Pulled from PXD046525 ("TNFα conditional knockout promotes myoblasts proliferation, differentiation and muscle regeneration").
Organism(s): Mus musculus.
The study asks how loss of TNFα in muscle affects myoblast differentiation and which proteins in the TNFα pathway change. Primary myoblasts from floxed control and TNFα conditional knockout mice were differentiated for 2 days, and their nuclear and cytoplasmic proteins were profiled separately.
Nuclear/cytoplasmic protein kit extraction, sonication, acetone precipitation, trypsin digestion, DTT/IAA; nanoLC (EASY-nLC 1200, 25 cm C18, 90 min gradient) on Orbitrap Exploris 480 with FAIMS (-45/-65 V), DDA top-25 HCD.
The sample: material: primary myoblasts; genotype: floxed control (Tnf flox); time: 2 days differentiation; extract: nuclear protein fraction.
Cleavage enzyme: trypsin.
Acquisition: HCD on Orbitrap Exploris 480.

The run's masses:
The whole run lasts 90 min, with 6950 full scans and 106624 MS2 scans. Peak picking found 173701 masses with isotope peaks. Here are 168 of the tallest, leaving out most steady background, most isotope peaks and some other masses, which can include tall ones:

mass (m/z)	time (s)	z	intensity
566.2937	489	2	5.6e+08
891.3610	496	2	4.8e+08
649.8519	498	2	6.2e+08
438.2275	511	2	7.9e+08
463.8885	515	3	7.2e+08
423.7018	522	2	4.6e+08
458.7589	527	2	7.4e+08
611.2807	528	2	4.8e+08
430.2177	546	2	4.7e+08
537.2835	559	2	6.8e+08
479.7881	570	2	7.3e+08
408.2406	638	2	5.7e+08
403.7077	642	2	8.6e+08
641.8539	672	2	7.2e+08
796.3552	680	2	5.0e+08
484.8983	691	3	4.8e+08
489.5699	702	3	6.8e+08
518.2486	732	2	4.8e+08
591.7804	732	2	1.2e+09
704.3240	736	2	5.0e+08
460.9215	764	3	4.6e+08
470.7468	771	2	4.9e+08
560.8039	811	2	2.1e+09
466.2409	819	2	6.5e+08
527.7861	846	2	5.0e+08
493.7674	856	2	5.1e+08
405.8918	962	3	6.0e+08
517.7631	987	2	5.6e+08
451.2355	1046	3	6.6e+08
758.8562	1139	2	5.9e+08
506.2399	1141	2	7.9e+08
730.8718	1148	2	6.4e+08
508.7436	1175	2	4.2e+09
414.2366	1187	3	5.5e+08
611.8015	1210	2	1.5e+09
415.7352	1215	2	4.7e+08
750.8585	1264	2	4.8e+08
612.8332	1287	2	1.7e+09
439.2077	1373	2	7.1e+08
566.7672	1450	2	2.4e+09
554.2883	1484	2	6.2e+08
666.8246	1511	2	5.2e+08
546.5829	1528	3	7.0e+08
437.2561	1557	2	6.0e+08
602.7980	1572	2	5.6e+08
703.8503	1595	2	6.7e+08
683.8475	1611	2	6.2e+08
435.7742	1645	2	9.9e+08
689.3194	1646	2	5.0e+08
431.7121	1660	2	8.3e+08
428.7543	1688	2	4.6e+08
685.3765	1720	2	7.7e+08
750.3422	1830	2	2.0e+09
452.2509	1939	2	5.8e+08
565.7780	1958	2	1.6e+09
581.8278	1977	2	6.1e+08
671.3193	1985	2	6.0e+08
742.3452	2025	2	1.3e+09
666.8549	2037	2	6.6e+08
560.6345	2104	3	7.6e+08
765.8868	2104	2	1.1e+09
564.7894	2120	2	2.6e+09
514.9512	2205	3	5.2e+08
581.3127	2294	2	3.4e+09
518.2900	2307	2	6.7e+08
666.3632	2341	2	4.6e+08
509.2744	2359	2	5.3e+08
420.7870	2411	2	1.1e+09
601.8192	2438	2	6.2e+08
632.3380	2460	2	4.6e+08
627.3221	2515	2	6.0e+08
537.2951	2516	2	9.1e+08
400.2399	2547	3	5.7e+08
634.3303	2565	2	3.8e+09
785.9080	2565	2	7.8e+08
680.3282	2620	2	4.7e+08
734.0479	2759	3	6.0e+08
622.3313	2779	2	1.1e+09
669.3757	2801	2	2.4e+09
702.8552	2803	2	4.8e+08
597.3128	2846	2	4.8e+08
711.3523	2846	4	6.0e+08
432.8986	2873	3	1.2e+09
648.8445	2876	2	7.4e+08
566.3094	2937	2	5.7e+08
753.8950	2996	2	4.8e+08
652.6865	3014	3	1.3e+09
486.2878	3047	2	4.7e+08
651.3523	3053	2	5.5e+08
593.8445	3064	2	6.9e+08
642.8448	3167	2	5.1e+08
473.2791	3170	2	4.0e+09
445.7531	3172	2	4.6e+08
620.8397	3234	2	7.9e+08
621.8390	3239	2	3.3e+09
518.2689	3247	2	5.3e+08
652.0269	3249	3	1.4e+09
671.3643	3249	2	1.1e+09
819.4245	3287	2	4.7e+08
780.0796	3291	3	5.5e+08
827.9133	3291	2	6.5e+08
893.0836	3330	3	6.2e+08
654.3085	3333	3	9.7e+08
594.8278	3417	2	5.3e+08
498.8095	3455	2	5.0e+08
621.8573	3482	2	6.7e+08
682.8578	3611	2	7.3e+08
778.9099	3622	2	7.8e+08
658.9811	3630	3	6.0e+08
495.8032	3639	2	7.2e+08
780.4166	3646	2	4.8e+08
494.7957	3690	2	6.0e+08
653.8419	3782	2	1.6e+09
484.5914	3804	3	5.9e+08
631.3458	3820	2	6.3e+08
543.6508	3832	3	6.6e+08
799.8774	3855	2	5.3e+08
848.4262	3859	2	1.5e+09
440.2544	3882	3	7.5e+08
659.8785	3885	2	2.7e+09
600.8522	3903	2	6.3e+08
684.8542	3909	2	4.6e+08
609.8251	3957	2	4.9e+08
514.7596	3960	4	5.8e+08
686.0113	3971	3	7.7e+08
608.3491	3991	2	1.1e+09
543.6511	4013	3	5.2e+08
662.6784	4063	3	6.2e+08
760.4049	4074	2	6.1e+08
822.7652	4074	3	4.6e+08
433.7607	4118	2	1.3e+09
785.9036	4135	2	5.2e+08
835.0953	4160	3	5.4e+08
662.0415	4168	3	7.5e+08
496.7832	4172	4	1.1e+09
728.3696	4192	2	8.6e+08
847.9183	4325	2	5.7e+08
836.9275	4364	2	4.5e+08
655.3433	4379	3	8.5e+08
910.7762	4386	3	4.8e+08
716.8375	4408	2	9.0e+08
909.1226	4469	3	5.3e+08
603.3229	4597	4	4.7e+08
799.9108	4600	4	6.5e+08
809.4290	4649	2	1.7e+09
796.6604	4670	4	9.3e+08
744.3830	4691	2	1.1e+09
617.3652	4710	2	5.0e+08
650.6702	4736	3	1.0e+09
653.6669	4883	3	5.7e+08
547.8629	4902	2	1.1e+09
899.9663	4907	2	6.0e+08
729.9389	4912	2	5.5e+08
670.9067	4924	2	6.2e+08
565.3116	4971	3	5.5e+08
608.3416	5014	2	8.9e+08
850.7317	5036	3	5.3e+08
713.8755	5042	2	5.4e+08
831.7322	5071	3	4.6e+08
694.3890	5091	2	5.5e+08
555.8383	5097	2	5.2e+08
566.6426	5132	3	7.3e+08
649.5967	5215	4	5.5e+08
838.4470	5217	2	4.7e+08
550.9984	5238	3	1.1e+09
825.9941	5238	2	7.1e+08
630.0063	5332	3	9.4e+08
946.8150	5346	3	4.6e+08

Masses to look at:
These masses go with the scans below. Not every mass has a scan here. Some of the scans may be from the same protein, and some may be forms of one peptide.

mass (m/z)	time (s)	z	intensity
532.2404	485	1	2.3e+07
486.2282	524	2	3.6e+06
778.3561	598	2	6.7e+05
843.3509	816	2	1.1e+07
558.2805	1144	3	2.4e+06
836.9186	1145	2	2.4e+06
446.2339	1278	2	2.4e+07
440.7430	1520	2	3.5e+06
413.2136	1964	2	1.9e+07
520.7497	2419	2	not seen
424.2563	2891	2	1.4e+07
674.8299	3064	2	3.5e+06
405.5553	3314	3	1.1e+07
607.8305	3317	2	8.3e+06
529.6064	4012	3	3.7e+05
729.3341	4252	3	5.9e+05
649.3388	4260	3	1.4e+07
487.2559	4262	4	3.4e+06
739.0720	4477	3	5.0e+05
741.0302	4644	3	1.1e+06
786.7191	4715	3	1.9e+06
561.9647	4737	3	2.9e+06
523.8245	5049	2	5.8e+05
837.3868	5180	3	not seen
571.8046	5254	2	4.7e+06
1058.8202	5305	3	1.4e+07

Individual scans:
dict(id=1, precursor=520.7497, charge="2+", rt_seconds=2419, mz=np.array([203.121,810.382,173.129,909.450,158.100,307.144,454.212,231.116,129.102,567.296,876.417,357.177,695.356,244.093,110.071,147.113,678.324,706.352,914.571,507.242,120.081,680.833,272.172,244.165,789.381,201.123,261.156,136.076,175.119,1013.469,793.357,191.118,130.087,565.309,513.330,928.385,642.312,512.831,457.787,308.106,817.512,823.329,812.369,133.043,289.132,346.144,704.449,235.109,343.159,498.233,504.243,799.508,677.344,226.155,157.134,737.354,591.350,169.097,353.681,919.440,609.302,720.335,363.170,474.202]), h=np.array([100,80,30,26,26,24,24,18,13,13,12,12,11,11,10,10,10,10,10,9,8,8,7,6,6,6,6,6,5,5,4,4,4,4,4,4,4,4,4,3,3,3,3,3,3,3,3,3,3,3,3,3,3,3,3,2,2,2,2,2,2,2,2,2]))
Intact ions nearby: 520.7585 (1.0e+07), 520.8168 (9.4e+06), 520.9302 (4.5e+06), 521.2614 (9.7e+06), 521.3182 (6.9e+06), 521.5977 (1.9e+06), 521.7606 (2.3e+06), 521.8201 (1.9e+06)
Hits:
1. MVDQLFC(+57.02)K | 99%
Protein: General transcription factor II-I (Gtf2i, Q9ESZ8)
Interpreted peaks:
* 147.11 = y1+
* 307.14 = y2+
* 454.21 = y3+
* 567.30 = y4+
* 695.36 = y5+
* 810.38 = y6+
* 909.45 = y7+
* 231.12 = b2+
* 346.14 = b3+
* 474.20 = b4+
* 129.10 = y1-H2O+
* 130.09 = y1-NH3+
* 289.13 = y2-H2O+
* 678.32 = y5-NH3+
* 793.36 = y6-NH3+
* 203.12 = a2+
* 244.09 = int(DQ)
* 308.11 = int(FC(+57.02))
* 343.16 = int(VDQ)
* 357.18 = int(DQL)
* 504.24 = int(DQLF)
* 120.08 = immonium F
* 133.04 = immonium C(cam)
Another precursor seems to contribute: SLAYIHSFGIC(+57.02)HR, charge 3, m/z 520.93; its peaks: y1+ 175.12, b2+ 201.12, y5+ 642.31, y6+ 789.38, y7+ 876.42, y8+ 1013.47

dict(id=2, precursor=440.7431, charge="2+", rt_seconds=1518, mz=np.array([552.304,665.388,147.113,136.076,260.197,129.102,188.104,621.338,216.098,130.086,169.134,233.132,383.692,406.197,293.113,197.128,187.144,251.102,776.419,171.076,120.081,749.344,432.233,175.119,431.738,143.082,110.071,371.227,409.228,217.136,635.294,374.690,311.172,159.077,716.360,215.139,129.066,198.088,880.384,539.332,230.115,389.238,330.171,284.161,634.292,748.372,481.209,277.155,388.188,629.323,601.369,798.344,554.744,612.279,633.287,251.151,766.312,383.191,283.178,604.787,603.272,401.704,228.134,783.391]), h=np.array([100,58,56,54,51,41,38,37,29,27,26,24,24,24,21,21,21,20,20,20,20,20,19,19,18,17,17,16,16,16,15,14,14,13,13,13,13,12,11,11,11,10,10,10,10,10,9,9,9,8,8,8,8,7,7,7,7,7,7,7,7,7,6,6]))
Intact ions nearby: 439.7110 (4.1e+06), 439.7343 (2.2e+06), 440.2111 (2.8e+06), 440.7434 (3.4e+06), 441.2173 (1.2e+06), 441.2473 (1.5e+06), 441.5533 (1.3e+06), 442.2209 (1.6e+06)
Hits:
1. NTIYEIK | 90%
Protein: Interferon-activable protein 204 (Ifi204, P0DOV2)
Interpreted peaks:
* 147.11 = y1+
* 260.20 = y2+
* 389.24 = y3+
* 552.30 = y4+
* 665.39 = y5+
* 216.10 = b2+
* 129.10 = y1-H2O+
* 130.09 = y1-NH3+
* 371.23 = y3-H2O+
* 198.09 = b2-H2O+
* 311.17 = b3-H2O+
* 603.27 = b5-H2O+
* 716.36 = b6-H2O+
* 188.10 = a2+
* 431.74 = parent-H2O++
* 432.23 = parent-NH3++
* 187.14 = int(TI-CO)
* 197.13 = int(TI-H2O)
* 215.14 = int(TI)
* 277.16 = int(IY)
* 293.11 = int(YE)
* 388.19 = int(IYE-H2O)
* 406.20 = int(IYE)
* 136.08 = immonium Y

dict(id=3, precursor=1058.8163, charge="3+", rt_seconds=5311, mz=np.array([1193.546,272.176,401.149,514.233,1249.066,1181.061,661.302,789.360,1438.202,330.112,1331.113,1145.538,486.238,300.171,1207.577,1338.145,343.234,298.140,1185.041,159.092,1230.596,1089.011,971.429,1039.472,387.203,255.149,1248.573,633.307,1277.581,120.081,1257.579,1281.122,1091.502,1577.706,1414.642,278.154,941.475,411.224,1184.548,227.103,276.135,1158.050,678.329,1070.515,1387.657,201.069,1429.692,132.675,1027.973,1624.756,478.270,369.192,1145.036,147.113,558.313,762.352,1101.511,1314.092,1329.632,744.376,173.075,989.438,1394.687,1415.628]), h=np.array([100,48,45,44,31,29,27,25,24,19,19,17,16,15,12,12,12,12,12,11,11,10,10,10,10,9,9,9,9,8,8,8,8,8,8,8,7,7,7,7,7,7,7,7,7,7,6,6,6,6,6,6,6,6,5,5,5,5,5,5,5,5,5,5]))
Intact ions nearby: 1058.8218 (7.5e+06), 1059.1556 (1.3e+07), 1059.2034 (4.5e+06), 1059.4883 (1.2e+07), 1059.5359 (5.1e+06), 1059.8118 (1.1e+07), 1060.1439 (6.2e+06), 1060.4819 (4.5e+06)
Hits: no peptide assigned

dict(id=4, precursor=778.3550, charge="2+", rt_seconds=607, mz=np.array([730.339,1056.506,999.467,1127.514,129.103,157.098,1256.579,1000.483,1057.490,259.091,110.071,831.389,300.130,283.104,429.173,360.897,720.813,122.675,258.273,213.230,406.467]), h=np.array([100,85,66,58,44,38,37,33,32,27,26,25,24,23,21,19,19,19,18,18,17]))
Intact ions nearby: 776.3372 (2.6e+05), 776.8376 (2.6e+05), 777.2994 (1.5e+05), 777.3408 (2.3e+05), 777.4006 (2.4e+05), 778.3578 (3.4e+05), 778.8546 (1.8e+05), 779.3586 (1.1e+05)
Hits:
1. NGQEAGPATPTSTTSH | 90%
Protein: Interferon-activable protein 204 (Ifi204, P0DOV2) (or a close relative)
Interpreted peaks:
* 730.34 = y7+
* 831.39 = y8+
* 999.47 = y10+
* 1056.51 = y11+
* 1127.51 = y12+
* 1256.58 = y13+
* 300.13 = b3+
* 429.17 = b4+
* 283.10 = b3-NH3+
* 110.07 = immonium H

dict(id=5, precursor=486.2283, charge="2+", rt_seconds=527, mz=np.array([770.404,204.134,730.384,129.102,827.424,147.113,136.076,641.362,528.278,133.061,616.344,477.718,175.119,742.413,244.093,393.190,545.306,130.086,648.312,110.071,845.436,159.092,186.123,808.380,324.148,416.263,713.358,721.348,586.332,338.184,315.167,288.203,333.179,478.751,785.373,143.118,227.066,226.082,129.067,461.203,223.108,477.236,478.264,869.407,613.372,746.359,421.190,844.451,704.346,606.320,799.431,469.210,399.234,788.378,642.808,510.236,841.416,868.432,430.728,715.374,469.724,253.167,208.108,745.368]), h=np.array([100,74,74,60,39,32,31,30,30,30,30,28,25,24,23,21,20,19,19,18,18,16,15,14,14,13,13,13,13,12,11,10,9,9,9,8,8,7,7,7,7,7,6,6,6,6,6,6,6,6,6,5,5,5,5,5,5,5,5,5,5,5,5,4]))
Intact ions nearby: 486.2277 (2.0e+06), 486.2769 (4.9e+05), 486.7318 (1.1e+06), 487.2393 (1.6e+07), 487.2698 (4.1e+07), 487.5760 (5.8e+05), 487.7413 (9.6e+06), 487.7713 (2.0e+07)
Hits:
1. WHNINC(+57.02)K | 98%
Protein: Interferon-activable protein 204 (Ifi204, P0DOV2) (or a close relative)
Interpreted peaks:
* 147.11 = y1+
* 421.19 = y3+
* 648.31 = y5+
* 785.37 = y6+
* 393.19 = y6++
* 324.15 = b2+
* 129.10 = y1-H2O+
* 130.09 = y1-NH3+
* 477.72 = parent-NH3++
* 110.07 = immonium H
* 159.09 = immonium W

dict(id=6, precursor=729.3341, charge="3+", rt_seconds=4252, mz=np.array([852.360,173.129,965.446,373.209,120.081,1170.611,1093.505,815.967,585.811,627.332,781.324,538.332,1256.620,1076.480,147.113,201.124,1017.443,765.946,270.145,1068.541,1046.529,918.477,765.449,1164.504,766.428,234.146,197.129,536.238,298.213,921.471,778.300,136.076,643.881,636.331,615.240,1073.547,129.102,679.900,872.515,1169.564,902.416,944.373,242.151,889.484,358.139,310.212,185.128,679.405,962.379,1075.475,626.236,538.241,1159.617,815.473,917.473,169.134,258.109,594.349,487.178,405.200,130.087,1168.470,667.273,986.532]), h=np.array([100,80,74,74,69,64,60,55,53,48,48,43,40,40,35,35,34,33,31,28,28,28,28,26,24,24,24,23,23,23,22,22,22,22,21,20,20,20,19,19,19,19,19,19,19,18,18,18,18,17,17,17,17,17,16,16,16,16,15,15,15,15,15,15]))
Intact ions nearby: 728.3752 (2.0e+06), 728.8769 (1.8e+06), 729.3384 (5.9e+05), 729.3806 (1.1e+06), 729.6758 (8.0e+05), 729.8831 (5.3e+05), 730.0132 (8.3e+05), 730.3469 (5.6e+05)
Hits:
1. DNQEQYTTIQIANMMEEK | 99%
Protein: Interferon-activable protein 204 (Ifi204, P0DOV2) (or a close relative)
Interpreted peaks:
* 147.11 = y1+
* 405.20 = y3+
* 536.24 = y4+
* 667.27 = y5+
* 781.32 = y6+
* 852.36 = y7+
* 965.45 = y8+
* 1093.51 = y9+
* 358.14 = b3+
* 487.18 = b4+
* 615.24 = b5+
* 778.30 = b6+
* 129.10 = y1-H2O+
* 130.09 = y1-NH3+
* 1076.48 = y9-NH3+
* 962.38 = b8-H2O+
* 1075.48 = b9-H2O+
* 136.08 = immonium Y

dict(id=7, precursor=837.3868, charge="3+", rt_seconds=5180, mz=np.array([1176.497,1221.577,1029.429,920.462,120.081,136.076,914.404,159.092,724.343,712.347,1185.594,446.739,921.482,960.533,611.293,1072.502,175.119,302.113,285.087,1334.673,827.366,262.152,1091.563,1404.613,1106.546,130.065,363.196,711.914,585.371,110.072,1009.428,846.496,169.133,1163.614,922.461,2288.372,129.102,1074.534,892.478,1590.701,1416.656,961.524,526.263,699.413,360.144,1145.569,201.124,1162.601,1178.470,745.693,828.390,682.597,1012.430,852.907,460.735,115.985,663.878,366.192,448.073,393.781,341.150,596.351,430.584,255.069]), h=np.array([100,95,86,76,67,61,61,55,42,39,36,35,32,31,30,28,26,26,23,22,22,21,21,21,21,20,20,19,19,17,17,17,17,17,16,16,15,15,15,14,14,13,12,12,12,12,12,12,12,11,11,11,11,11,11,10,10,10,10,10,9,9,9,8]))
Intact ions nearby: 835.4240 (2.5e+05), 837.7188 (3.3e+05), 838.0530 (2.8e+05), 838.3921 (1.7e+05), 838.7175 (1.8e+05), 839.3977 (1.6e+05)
Hits:
1. LVVHDC(+57.02)PVWDIFDSDWYTSR | 99%
Protein: Rho-related BTB domain-containing protein 3 (Rhobtb3, Q9CTN4)
Interpreted peaks:
* 175.12 = y1+
* 262.15 = y2+
* 363.20 = y3+
* 526.26 = y4+
* 712.35 = y5+
* 827.37 = y6+
* 914.40 = y7+
* 1029.43 = y8+
* 1176.50 = y9+
* 1404.61 = y11+
* 1590.70 = y12+
* 724.34 = b6+
* 920.46 = b8+
* 460.74 = b8++
* 1106.55 = b9+
* 1221.58 = b10+
* 611.29 = b10++
* 1334.67 = b11+
* 892.48 = a8+
* 302.11 = int(WD)
* 110.07 = immonium H
* 120.08 = immonium F
* 136.08 = immonium Y
* 159.09 = immonium W

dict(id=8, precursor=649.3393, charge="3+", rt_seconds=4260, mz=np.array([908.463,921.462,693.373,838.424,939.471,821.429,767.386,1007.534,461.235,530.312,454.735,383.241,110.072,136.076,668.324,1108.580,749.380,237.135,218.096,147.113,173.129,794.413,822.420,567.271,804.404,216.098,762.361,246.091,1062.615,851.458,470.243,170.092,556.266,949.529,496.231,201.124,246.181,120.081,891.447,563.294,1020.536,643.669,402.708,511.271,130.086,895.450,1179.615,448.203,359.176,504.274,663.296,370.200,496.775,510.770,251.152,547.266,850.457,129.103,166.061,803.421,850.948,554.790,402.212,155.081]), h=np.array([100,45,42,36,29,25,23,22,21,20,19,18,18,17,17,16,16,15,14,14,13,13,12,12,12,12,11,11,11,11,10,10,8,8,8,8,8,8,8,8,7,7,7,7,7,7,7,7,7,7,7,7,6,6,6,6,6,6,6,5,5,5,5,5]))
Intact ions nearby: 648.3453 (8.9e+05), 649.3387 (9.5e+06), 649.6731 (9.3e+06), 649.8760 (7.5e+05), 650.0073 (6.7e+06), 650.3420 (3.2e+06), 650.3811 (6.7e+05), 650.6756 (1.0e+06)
Hits:
1. NMLHATVATVSQYFHVK | 99%
Protein: Interferon-activable protein 204 (Ifi204, P0DOV2)
Interpreted peaks:
* 147.11 = y1+
* 246.18 = y2+
* 383.24 = y3+
* 530.31 = y4+
* 693.37 = y5+
* 821.43 = y6+
* 908.46 = y7+
* 454.74 = y7++
* 1007.53 = y8+
* 504.27 = y8++
* 1108.58 = y9+
* 554.79 = y9++
* 1179.62 = y10+
* 794.41 = y14++
* 850.95 = y15++
* 246.09 = b2+
* 359.18 = b3+
* 496.23 = b4+
* 567.27 = b5+
* 668.32 = b6+
* 767.39 = b7+
* 838.42 = b8+
* 939.47 = b9+
* 470.24 = b9++
* 563.29 = b11++
* 129.10 = y1-H2O+
* 130.09 = y1-NH3+
* 804.40 = y6-NH3+
* 402.71 = y6-NH3++
* 891.45 = y7-NH3+
* 749.38 = b7-H2O+
* 921.46 = b9-H2O+
* 461.24 = b9-H2O++
* 1020.54 = b10-H2O+
* 510.77 = b10-H2O++
* 218.10 = a2+
* 643.67 = parent-NH3+++
* 173.13 = int(TV-CO)
* 201.12 = int(TV)
* 216.10 = int(SQ)
* 237.14 = int(HV)
* 251.15 = int(LH)
* 547.27 = int(YFHV)
* 110.07 = immonium H
* 120.08 = immonium F
* 136.08 = immonium Y
* 511.27 = b10-H2O++ isotope

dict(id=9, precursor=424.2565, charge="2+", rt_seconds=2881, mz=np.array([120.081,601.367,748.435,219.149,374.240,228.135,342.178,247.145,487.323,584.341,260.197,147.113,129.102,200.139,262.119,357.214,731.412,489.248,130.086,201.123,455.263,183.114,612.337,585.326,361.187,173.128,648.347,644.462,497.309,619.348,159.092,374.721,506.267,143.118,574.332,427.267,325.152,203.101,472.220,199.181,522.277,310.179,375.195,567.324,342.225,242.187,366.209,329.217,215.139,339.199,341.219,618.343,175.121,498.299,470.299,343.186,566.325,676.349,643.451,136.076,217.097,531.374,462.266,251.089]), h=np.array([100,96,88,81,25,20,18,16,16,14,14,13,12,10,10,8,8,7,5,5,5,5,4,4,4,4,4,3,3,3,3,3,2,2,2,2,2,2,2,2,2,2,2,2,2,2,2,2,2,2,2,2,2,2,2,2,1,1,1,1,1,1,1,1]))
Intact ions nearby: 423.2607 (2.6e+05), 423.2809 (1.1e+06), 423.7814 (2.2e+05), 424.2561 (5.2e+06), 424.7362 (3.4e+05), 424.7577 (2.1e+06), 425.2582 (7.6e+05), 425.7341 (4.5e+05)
Hits:
1. VFNINLK | 99%
Protein: Interferon-activable protein 204 (Ifi204, P0DOV2) (or a close relative)
Interpreted peaks:
* 147.11 = y1+
* 260.20 = y2+
* 374.24 = y3+
* 487.32 = y4+
* 601.37 = y5+
* 748.44 = y6+
* 374.72 = y6++
* 247.15 = b2+
* 361.19 = b3+
* 129.10 = y1-H2O+
* 130.09 = y1-NH3+
* 242.19 = y2-H2O+
* 357.21 = y3-NH3+
* 470.30 = y4-NH3+
* 584.34 = y5-NH3+
* 731.41 = y6-NH3+
* 366.21 = y6-NH3++
* 219.15 = a2+
* 200.14 = int(NI-CO)
* 228.14 = int(NI)
* 262.12 = int(FN)
* 341.22 = int(INL)
* 342.18 = int(NIN)
* 455.26 = int(NINL)
* 489.25 = int(FNIN)
* 120.08 = immonium F

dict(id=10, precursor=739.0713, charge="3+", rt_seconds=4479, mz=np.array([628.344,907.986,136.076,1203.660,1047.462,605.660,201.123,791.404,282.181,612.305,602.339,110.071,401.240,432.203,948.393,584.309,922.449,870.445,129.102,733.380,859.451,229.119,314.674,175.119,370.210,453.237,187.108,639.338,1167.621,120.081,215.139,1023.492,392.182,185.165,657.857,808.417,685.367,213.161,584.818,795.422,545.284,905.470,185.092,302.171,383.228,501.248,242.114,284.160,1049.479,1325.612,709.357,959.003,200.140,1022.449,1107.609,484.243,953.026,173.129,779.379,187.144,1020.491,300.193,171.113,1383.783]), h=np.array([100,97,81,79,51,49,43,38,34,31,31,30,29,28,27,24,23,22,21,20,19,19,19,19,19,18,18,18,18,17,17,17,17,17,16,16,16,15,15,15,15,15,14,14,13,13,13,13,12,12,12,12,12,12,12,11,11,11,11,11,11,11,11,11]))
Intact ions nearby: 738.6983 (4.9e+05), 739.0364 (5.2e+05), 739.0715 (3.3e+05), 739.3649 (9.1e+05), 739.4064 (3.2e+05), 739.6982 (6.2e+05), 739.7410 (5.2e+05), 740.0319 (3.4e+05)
Hits:
1. VSLTPGSLEQPPTLHILPC(+57.02)R | 90%
Protein: Inositol 1,4,5-trisphosphate receptor-interacting protein-like 2 (Itpripl2, Q3UV16)
Interpreted peaks:
* 175.12 = y1+
* 432.20 = y3+
* 545.28 = y4+
* 795.42 = y6+
* 1203.66 = y10+
* 602.34 = y10++
* 859.45 = y15++
* 907.99 = y16++
* 639.34 = y17+++
* 187.11 = b2+
* 300.19 = b3+
* 401.24 = b4+
* 657.86 = y11-NH3++
* 282.18 = b3-H2O+
* 383.23 = b4-H2O+
* 242.11 = int(PGS)
* 284.16 = int(SLT-H2O)
* 302.17 = int(SLT)
* 484.24 = int(PGSLE)
* 110.07 = immonium H
Another precursor seems to contribute: DLYANTVLSGGTTMYPGIADR, charge 3, m/z 739.03; its peaks: b2+ 229.12, b3+ 392.18, y6+ 628.34, y7+ 791.40, y8+ 922.45, y9+ 1023.49, y13+ 1325.61

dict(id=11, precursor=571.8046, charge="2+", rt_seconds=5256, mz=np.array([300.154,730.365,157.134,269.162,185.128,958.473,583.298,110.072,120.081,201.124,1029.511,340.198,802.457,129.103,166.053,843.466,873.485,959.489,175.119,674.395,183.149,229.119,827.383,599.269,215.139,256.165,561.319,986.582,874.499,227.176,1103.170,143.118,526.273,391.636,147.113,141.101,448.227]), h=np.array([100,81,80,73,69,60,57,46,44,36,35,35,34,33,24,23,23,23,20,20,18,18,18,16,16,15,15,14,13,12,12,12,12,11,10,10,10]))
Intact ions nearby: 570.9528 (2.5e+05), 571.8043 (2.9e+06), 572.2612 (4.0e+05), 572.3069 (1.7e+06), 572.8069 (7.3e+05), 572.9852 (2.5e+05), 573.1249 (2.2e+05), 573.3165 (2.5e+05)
Hits:
1. LADLFGWAHL | 99%
Protein: Gamma-adducin (Add3, Q9QYB5)
Interpreted peaks:
* 269.16 = y2+
* 340.20 = y3+
* 526.27 = y4+
* 583.30 = y5+
* 730.37 = y6+
* 958.47 = y8+
* 1029.51 = y9+
* 185.13 = b2+
* 300.15 = b3+
* 157.13 = a2+
* 201.12 = int(DL-CO)
* 229.12 = int(DL)
* 110.07 = immonium H
* 120.08 = immonium F

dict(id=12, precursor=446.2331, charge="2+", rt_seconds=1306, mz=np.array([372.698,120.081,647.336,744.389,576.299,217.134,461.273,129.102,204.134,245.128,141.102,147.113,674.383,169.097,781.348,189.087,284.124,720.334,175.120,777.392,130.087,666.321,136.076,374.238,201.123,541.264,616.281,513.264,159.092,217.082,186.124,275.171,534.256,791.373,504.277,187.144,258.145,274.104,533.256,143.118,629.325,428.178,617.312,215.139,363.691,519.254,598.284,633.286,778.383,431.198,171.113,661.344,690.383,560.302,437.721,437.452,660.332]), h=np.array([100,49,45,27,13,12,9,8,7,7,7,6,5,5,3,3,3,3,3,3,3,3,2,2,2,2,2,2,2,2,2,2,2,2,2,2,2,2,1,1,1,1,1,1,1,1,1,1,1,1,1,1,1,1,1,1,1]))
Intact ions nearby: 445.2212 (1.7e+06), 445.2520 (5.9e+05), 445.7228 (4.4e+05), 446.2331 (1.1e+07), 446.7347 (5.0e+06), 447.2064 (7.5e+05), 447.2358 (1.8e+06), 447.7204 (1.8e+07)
Hits:
1. FPADSGLGK | 99%
Protein: Interferon-activable protein 204 (Ifi204, P0DOV2) (or a close relative)
Interpreted peaks:
* 147.11 = y1+
* 204.13 = y2+
* 374.24 = y4+
* 461.27 = y5+
* 576.30 = y6+
* 647.34 = y7+
* 744.39 = y8+
* 372.70 = y8++
* 245.13 = b2+
* 431.20 = b4+
* 129.10 = y1-H2O+
* 130.09 = y1-NH3+
* 186.12 = y2-H2O+
* 629.33 = y7-H2O+
* 363.69 = y8-H2O++
* 217.13 = a2+
* 437.72 = parent-NH3++
* 141.10 = int(PA-CO)
* 143.12 = int(GL-CO)
* 169.10 = int(PA)
* 171.11 = int(GL)
* 258.15 = int(SGL)
* 274.10 = int(ADS)
* 284.12 = int(PAD)
* 428.18 = int(PADSG)
* 541.26 = int(PADSGL)
* 120.08 = immonium F

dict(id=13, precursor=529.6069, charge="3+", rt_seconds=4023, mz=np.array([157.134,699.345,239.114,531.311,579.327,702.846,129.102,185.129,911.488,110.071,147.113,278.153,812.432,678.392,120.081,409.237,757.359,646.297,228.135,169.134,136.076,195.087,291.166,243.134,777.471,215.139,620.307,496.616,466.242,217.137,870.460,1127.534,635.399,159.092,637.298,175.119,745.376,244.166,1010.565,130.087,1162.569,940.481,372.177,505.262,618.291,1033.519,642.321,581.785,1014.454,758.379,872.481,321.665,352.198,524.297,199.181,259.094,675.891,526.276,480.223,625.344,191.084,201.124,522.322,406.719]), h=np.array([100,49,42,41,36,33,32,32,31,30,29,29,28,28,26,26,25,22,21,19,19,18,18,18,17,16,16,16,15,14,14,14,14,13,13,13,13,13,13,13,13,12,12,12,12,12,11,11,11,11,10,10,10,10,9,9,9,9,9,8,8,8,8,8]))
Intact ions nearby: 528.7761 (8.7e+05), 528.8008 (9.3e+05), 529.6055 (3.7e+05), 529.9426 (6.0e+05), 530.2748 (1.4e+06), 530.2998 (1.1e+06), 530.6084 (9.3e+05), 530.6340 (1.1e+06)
Hits: no reliable match

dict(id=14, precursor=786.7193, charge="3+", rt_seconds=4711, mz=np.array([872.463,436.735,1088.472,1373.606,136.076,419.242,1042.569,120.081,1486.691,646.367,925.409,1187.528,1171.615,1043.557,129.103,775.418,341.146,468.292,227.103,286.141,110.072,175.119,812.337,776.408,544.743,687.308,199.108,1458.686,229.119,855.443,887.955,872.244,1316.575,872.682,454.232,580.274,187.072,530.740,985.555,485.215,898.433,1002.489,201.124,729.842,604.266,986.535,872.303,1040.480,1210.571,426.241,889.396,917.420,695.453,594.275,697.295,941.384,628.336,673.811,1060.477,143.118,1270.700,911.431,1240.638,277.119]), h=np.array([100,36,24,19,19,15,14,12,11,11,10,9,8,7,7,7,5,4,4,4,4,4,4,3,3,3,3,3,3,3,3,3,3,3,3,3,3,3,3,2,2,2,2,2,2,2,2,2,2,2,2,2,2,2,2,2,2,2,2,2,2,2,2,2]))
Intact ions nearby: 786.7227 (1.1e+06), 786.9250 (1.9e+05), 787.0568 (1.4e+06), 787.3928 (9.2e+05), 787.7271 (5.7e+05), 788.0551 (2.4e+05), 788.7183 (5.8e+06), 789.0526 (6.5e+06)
Hits:
1. FEAHPN(+0.98)DLYVEGLPENIPFR | 95%
Protein: General transcription factor II-I (Gtf2i, Q9ESZ8)
Interpreted peaks:
* 175.12 = y1+
* 419.24 = y3+
* 646.37 = y5+
* 775.42 = y6+
* 872.46 = y7+
* 436.74 = y7++
* 985.56 = y8+
* 1042.57 = y9+
* 1171.62 = y10+
* 1270.70 = y11+
* 277.12 = b2+
* 485.22 = b4+
* 697.30 = b6+
* 812.34 = b7+
* 925.41 = b8+
* 1088.47 = b9+
* 544.74 = b9++
* 1187.53 = b10+
* 594.28 = b10++
* 1316.58 = b11+
* 1373.61 = b12+
* 687.31 = b12++
* 1486.69 = b13+
* 855.44 = y7-NH3+
* 1060.48 = a9+
* 1458.69 = a13+
* 187.07 = int(EG)
* 199.11 = int(PE-CO)
* 201.12 = int(DL-CO)
* 227.10 = int(PE)
* 229.12 = int(DL)
* 286.14 = int(VEG)
* 341.15 = int(PEN)
* 454.23 = int(LPEN)
* 604.27 = int(PN(+0.98)DLY)
* 110.07 = immonium H
* 120.08 = immonium F
* 136.08 = immonium Y

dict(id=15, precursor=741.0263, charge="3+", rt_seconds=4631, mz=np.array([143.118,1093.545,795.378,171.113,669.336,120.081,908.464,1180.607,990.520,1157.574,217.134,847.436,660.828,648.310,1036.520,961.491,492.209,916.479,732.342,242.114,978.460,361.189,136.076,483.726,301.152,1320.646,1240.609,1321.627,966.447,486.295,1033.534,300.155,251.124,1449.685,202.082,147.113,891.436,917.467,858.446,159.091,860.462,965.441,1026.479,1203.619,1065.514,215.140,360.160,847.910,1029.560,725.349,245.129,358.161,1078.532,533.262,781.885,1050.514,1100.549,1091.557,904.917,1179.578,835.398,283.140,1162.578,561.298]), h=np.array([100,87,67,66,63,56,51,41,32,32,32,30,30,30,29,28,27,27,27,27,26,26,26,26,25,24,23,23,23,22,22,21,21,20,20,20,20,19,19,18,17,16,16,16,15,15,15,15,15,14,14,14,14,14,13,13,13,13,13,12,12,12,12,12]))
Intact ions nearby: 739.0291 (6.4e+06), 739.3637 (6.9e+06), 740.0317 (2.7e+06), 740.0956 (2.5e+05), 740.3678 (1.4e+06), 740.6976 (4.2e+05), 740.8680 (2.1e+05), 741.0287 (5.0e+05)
Hits:
1. AVELDMLEYGNQFQDALHK | 99%
Protein: Glutaredoxin-2, mitochondrial (Glrx2, Q923X4)
Interpreted peaks:
* 147.11 = y1+
* 858.45 = y7+
* 1100.55 = y9+
* 1157.57 = y10+
* 1320.65 = y11+
* 660.83 = y11++
* 1449.69 = y12+
* 725.35 = y12++
* 781.89 = y13++
* 904.92 = y15++
* 171.11 = b2+
* 300.16 = b3+
* 143.12 = a2+
* 358.16 = int(ELD)
* 360.16 = int(LDM)
* 120.08 = immonium F
* 136.08 = immonium Y

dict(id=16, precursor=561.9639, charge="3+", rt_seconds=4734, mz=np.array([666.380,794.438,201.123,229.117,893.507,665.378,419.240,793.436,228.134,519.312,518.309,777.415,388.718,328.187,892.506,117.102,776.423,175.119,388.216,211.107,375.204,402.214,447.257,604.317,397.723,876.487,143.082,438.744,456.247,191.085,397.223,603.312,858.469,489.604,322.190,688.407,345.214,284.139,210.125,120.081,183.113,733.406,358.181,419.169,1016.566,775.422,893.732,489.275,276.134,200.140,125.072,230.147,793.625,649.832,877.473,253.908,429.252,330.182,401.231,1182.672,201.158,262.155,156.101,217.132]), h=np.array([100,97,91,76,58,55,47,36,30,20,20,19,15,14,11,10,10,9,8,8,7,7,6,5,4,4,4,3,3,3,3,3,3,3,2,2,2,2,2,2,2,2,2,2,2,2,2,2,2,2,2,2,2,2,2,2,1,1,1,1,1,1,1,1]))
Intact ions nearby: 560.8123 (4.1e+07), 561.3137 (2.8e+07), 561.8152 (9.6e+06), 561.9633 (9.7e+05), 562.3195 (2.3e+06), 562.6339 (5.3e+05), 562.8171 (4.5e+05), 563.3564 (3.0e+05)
Hits: unknown
Part of the spectrum fits: DIVQFVPFR, charge 2, m/z 560.81; its peaks: y1+ 175.12, b2+ 229.12, b3+ 328.19, y3+ 419.24, b4+ 456.25, y4+ 518.31, b5+ 603.31, y5+ 665.38, y6+ 793.44, y7+ 892.51

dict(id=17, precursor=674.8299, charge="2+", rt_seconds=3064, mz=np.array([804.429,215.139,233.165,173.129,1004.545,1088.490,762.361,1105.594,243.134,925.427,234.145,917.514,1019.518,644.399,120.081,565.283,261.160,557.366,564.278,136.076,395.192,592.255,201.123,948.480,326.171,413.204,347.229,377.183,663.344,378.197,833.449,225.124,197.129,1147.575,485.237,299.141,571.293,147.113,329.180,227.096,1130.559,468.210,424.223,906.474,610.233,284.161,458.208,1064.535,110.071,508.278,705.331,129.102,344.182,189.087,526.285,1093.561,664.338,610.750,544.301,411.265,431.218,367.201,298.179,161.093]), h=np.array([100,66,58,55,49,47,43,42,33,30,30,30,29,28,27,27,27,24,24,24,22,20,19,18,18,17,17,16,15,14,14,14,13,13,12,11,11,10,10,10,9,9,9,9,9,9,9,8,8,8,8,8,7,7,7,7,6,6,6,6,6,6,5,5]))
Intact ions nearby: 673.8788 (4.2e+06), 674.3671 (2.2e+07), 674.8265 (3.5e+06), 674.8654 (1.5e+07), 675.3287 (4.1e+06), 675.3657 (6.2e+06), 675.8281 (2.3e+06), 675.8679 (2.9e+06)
Hits:
1. FIYYGIGDDTGK | 90%
Protein: Interferon-activable protein 204 (Ifi204, P0DOV2)
Interpreted peaks:
* 147.11 = y1+
* 592.26 = y6+
* 762.36 = y8+
* 925.43 = y9+
* 1088.49 = y10+
* 261.16 = b2+
* 424.22 = b3+
* 129.10 = y1-H2O+
* 233.17 = a2+
* 120.08 = immonium F
* 136.08 = immonium Y
Another precursor seems to contribute: SIQADGLVWGSSK, charge 2, m/z 674.35; its peaks: b2+ 201.12, y2+ 234.15, b3+ 329.18, y4+ 378.20, y5+ 564.28, y6+ 663.34, y8+ 833.45, y9+ 948.48, y10+ 1019.52, y11+ 1147.58

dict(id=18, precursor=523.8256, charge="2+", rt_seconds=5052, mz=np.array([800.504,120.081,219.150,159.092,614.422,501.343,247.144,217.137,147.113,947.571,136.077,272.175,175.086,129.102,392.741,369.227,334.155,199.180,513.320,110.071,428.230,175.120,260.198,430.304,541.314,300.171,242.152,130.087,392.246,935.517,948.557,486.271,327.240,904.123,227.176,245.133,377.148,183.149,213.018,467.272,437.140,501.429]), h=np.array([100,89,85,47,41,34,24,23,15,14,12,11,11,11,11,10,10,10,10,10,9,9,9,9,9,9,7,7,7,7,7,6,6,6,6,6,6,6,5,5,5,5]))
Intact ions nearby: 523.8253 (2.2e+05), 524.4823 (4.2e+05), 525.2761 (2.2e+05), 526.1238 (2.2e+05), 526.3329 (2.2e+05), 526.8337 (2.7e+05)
Hits:
1. VFWIAGIIK | 99%
Protein: MBT domain-containing protein 1 (Mbtd1, Q6P5G3)
Interpreted peaks:
* 147.11 = y1+
* 260.20 = y2+
* 430.30 = y4+
* 501.34 = y5+
* 614.42 = y6+
* 800.50 = y7+
* 947.57 = y8+
* 247.14 = b2+
* 129.10 = y1-H2O+
* 130.09 = y1-NH3+
* 392.25 = y7-NH3++
* 219.15 = a2+
* 199.18 = int(II-CO)
* 227.18 = int(II)
* 242.15 = int(IAG)
* 272.18 = int(WI-CO)
* 300.17 = int(WI)
* 334.16 = int(FW)
* 428.23 = int(WIAG)
* 120.08 = immonium F
* 159.09 = immonium W

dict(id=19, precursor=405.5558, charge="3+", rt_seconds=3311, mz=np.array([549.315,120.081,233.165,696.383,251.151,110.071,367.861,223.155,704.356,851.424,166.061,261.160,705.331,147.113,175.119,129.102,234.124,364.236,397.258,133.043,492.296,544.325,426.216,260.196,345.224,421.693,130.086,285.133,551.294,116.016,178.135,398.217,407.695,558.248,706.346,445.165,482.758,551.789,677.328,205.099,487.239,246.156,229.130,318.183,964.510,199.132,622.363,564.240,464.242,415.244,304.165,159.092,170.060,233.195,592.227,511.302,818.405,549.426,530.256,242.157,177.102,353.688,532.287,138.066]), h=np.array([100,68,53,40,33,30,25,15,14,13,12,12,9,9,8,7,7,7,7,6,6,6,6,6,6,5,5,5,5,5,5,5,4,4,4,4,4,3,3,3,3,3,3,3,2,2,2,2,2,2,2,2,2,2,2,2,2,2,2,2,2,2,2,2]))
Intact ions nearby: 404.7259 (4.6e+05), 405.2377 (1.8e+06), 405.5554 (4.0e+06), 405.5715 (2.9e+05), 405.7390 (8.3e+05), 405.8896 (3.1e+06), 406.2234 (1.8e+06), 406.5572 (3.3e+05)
Hits:
1. LHLFC(+57.02)FHLK | 99%
Protein: Interferon-activable protein 204 (Ifi204, P0DOV2) (or a close relative)
Interpreted peaks:
* 147.11 = y1+
* 260.20 = y2+
* 397.26 = y3+
* 199.13 = y3++
* 544.33 = y4+
* 704.36 = y5+
* 851.42 = y6+
* 426.22 = y6++
* 964.51 = y7+
* 482.76 = y7++
* 367.86 = y8+++
* 251.15 = b2+
* 364.24 = b3+
* 511.30 = b4+
* 818.41 = b6+
* 129.10 = y1-H2O+
* 130.09 = y1-NH3+
* 223.16 = a2+
* 398.22 = int(HLF)
* 445.17 = int(C(+57.02)FH)
* 558.25 = int(HLFC(+57.02))
* 110.07 = immonium H
* 120.08 = immonium F
* 133.04 = immonium C(cam)

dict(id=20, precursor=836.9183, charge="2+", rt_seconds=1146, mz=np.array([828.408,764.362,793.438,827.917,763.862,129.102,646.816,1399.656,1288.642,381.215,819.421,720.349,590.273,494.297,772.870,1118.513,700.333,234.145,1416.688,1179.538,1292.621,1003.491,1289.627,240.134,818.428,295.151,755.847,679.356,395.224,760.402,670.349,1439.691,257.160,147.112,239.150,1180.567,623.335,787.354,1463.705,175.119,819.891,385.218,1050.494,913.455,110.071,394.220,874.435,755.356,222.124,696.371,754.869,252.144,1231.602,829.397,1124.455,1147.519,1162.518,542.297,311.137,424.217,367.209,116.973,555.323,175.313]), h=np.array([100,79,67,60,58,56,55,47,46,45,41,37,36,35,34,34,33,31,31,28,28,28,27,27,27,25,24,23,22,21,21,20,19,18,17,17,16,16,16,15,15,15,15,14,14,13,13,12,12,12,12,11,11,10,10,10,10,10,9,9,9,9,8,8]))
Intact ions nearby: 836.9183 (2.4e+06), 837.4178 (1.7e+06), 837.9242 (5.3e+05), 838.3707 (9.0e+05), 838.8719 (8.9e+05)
Hits:
1. KQQGLDENHELFSK | 99%
Protein: a variant or close relative of Gamma-adducin (Add3, Q9QYB5)
Interpreted peaks:
* 147.11 = y1+
* 234.15 = y2+
* 381.22 = y3+
* 494.30 = y4+
* 623.34 = y5+
* 760.40 = y6+
* 874.44 = y7+
* 1003.49 = y8+
* 1118.51 = y9+
* 1231.60 = y10+
* 1416.69 = y12+
* 772.87 = y13++
* 257.16 = b2+
* 385.22 = b3+
* 555.32 = b5+
* 670.35 = b6+
* 1050.49 = b9+
* 1179.54 = b10+
* 590.27 = b10++
* 1292.62 = b11+
* 646.82 = b11++
* 1439.69 = b12+
* 720.35 = b12++
* 763.86 = b13++
* 129.10 = y1-H2O+
* 1399.66 = y12-NH3+
* 700.33 = y12-NH3++
* 764.36 = y13-NH3++
* 239.15 = b2-H2O+
* 240.13 = b2-NH3+
* 367.21 = b3-H2O+
* 1162.52 = b10-NH3+
* 754.87 = b13-H2O++
* 755.36 = b13-NH3++
* 827.92 = parent-H2O++
* 828.41 = parent-NH3++
* 110.07 = immonium H

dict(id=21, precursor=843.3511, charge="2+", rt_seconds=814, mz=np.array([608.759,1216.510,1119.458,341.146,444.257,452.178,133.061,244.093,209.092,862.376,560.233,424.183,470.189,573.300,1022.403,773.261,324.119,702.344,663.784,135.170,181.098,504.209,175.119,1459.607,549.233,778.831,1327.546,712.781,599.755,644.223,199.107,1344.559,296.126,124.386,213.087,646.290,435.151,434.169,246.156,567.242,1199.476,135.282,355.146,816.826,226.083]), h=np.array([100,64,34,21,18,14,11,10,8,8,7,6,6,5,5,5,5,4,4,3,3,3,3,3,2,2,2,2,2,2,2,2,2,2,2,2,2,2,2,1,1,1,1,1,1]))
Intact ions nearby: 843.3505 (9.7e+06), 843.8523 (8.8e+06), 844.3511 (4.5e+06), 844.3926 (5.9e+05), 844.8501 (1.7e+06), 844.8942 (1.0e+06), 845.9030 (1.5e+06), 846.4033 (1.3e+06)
Hits:
1. EPDQPPC(+57.02)C(+57.02)EEPTAR | 99%
Protein: Interferon-activable protein 204 (Ifi204, P0DOV2) (or a close relative)
Interpreted peaks:
* 175.12 = y1+
* 246.16 = y2+
* 444.26 = y4+
* 573.30 = y5+
* 702.34 = y6+
* 862.38 = y7+
* 1022.40 = y8+
* 1119.46 = y9+
* 560.23 = y9++
* 1216.51 = y10+
* 608.76 = y10++
* 1344.56 = y11+
* 1459.61 = y12+
* 778.83 = y13++
* 470.19 = b4+
* 567.24 = b5+
* 1199.48 = y10-NH3+
* 599.76 = y10-H2O++
* 1327.55 = y11-NH3+
* 663.78 = y11-H2O++
* 209.09 = b2-H2O+
* 324.12 = b3-H2O+
* 452.18 = b4-H2O+
* 549.23 = b5-H2O+
* 646.29 = b6-H2O+
* 199.11 = a2+
* 213.09 = int(PD)
* 244.09 = int(DQ)
* 341.15 = int(PDQ)
* 355.15 = int(PPC(+57.02))
* 644.22 = int(PPC(+57.02)C(+57.02)E)
* 773.26 = int(PPC(+57.02)C(+57.02)EE)

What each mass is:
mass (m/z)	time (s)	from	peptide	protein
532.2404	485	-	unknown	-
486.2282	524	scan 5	WHNINC(+57.02)K	Ifi204 (or a close relative)
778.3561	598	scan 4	NGQEAGPATPTSTTSH	Ifi204 (or a close relative)
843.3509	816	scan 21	EPDQPPC(+57.02)C(+57.02)EEPTAR	Ifi204 (or a close relative)
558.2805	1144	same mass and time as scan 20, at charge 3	KQQGLDENHELFSK	a variant or close relative of Add3
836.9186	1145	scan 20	KQQGLDENHELFSK	a variant or close relative of Add3
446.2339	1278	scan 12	FPADSGLGK	Ifi204 (or a close relative)
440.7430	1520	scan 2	NTIYEIK	Ifi204
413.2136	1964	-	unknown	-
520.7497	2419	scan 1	MVDQLFC(+57.02)K	Gtf2i
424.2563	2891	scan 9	VFNINLK	Ifi204 (or a close relative)
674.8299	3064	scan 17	FIYYGIGDDTGK	Ifi204
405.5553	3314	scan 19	LHLFC(+57.02)FHLK	Ifi204 (or a close relative)
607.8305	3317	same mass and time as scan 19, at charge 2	LHLFC(+57.02)FHLK	Ifi204 (or a close relative)
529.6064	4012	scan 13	unknown	-
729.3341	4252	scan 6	DNQEQYTTIQIANMMEEK	Ifi204 (or a close relative)
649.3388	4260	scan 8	NMLHATVATVSQYFHVK	Ifi204
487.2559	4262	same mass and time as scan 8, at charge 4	NMLHATVATVSQYFHVK	Ifi204
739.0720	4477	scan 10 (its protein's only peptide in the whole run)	VSLTPGSLEQPPTLHILPC(+57.02)R	Itpripl2 (rests on one peptide)
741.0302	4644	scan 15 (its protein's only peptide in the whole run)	AVELDMLEYGNQFQDALHK	Glrx2 (rests on one peptide)
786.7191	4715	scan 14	FEAHPN(+0.98)DLYVEGLPENIPFR	Gtf2i
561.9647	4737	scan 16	unknown	-
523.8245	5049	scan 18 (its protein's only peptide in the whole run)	VFWIAGIIK	Mbtd1 (rests on one peptide)
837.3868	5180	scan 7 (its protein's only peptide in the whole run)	LVVHDC(+57.02)PVWDIFDSDWYTSR	Rhobtb3 (rests on one peptide)
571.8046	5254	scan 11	LADLFGWAHL	Add3
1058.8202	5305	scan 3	unknown	-

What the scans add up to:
- Scans 1 and 14: 2 peptides of General transcription factor II-I (Gtf2i, Q9ESZ8). These scans cover residues 469-476 and 495-514 of its 998 residues.
- Scans 2, 4, 5, 6, 8, 9, 12, 17, 19 and 21: 10 peptides of Interferon-activable protein 204 (Ifi204, P0DOV2). These scans cover residues 38-64, 98-113, 174-187, 251-274, 355-361, 375-381, 386-394 and 557-568 of its 619 residues. 7 of the peptides could also come from a close relative.
- Scans 11 and 20: 2 peptides of Gamma-adducin (Add3, Q9QYB5) or of its close relatives.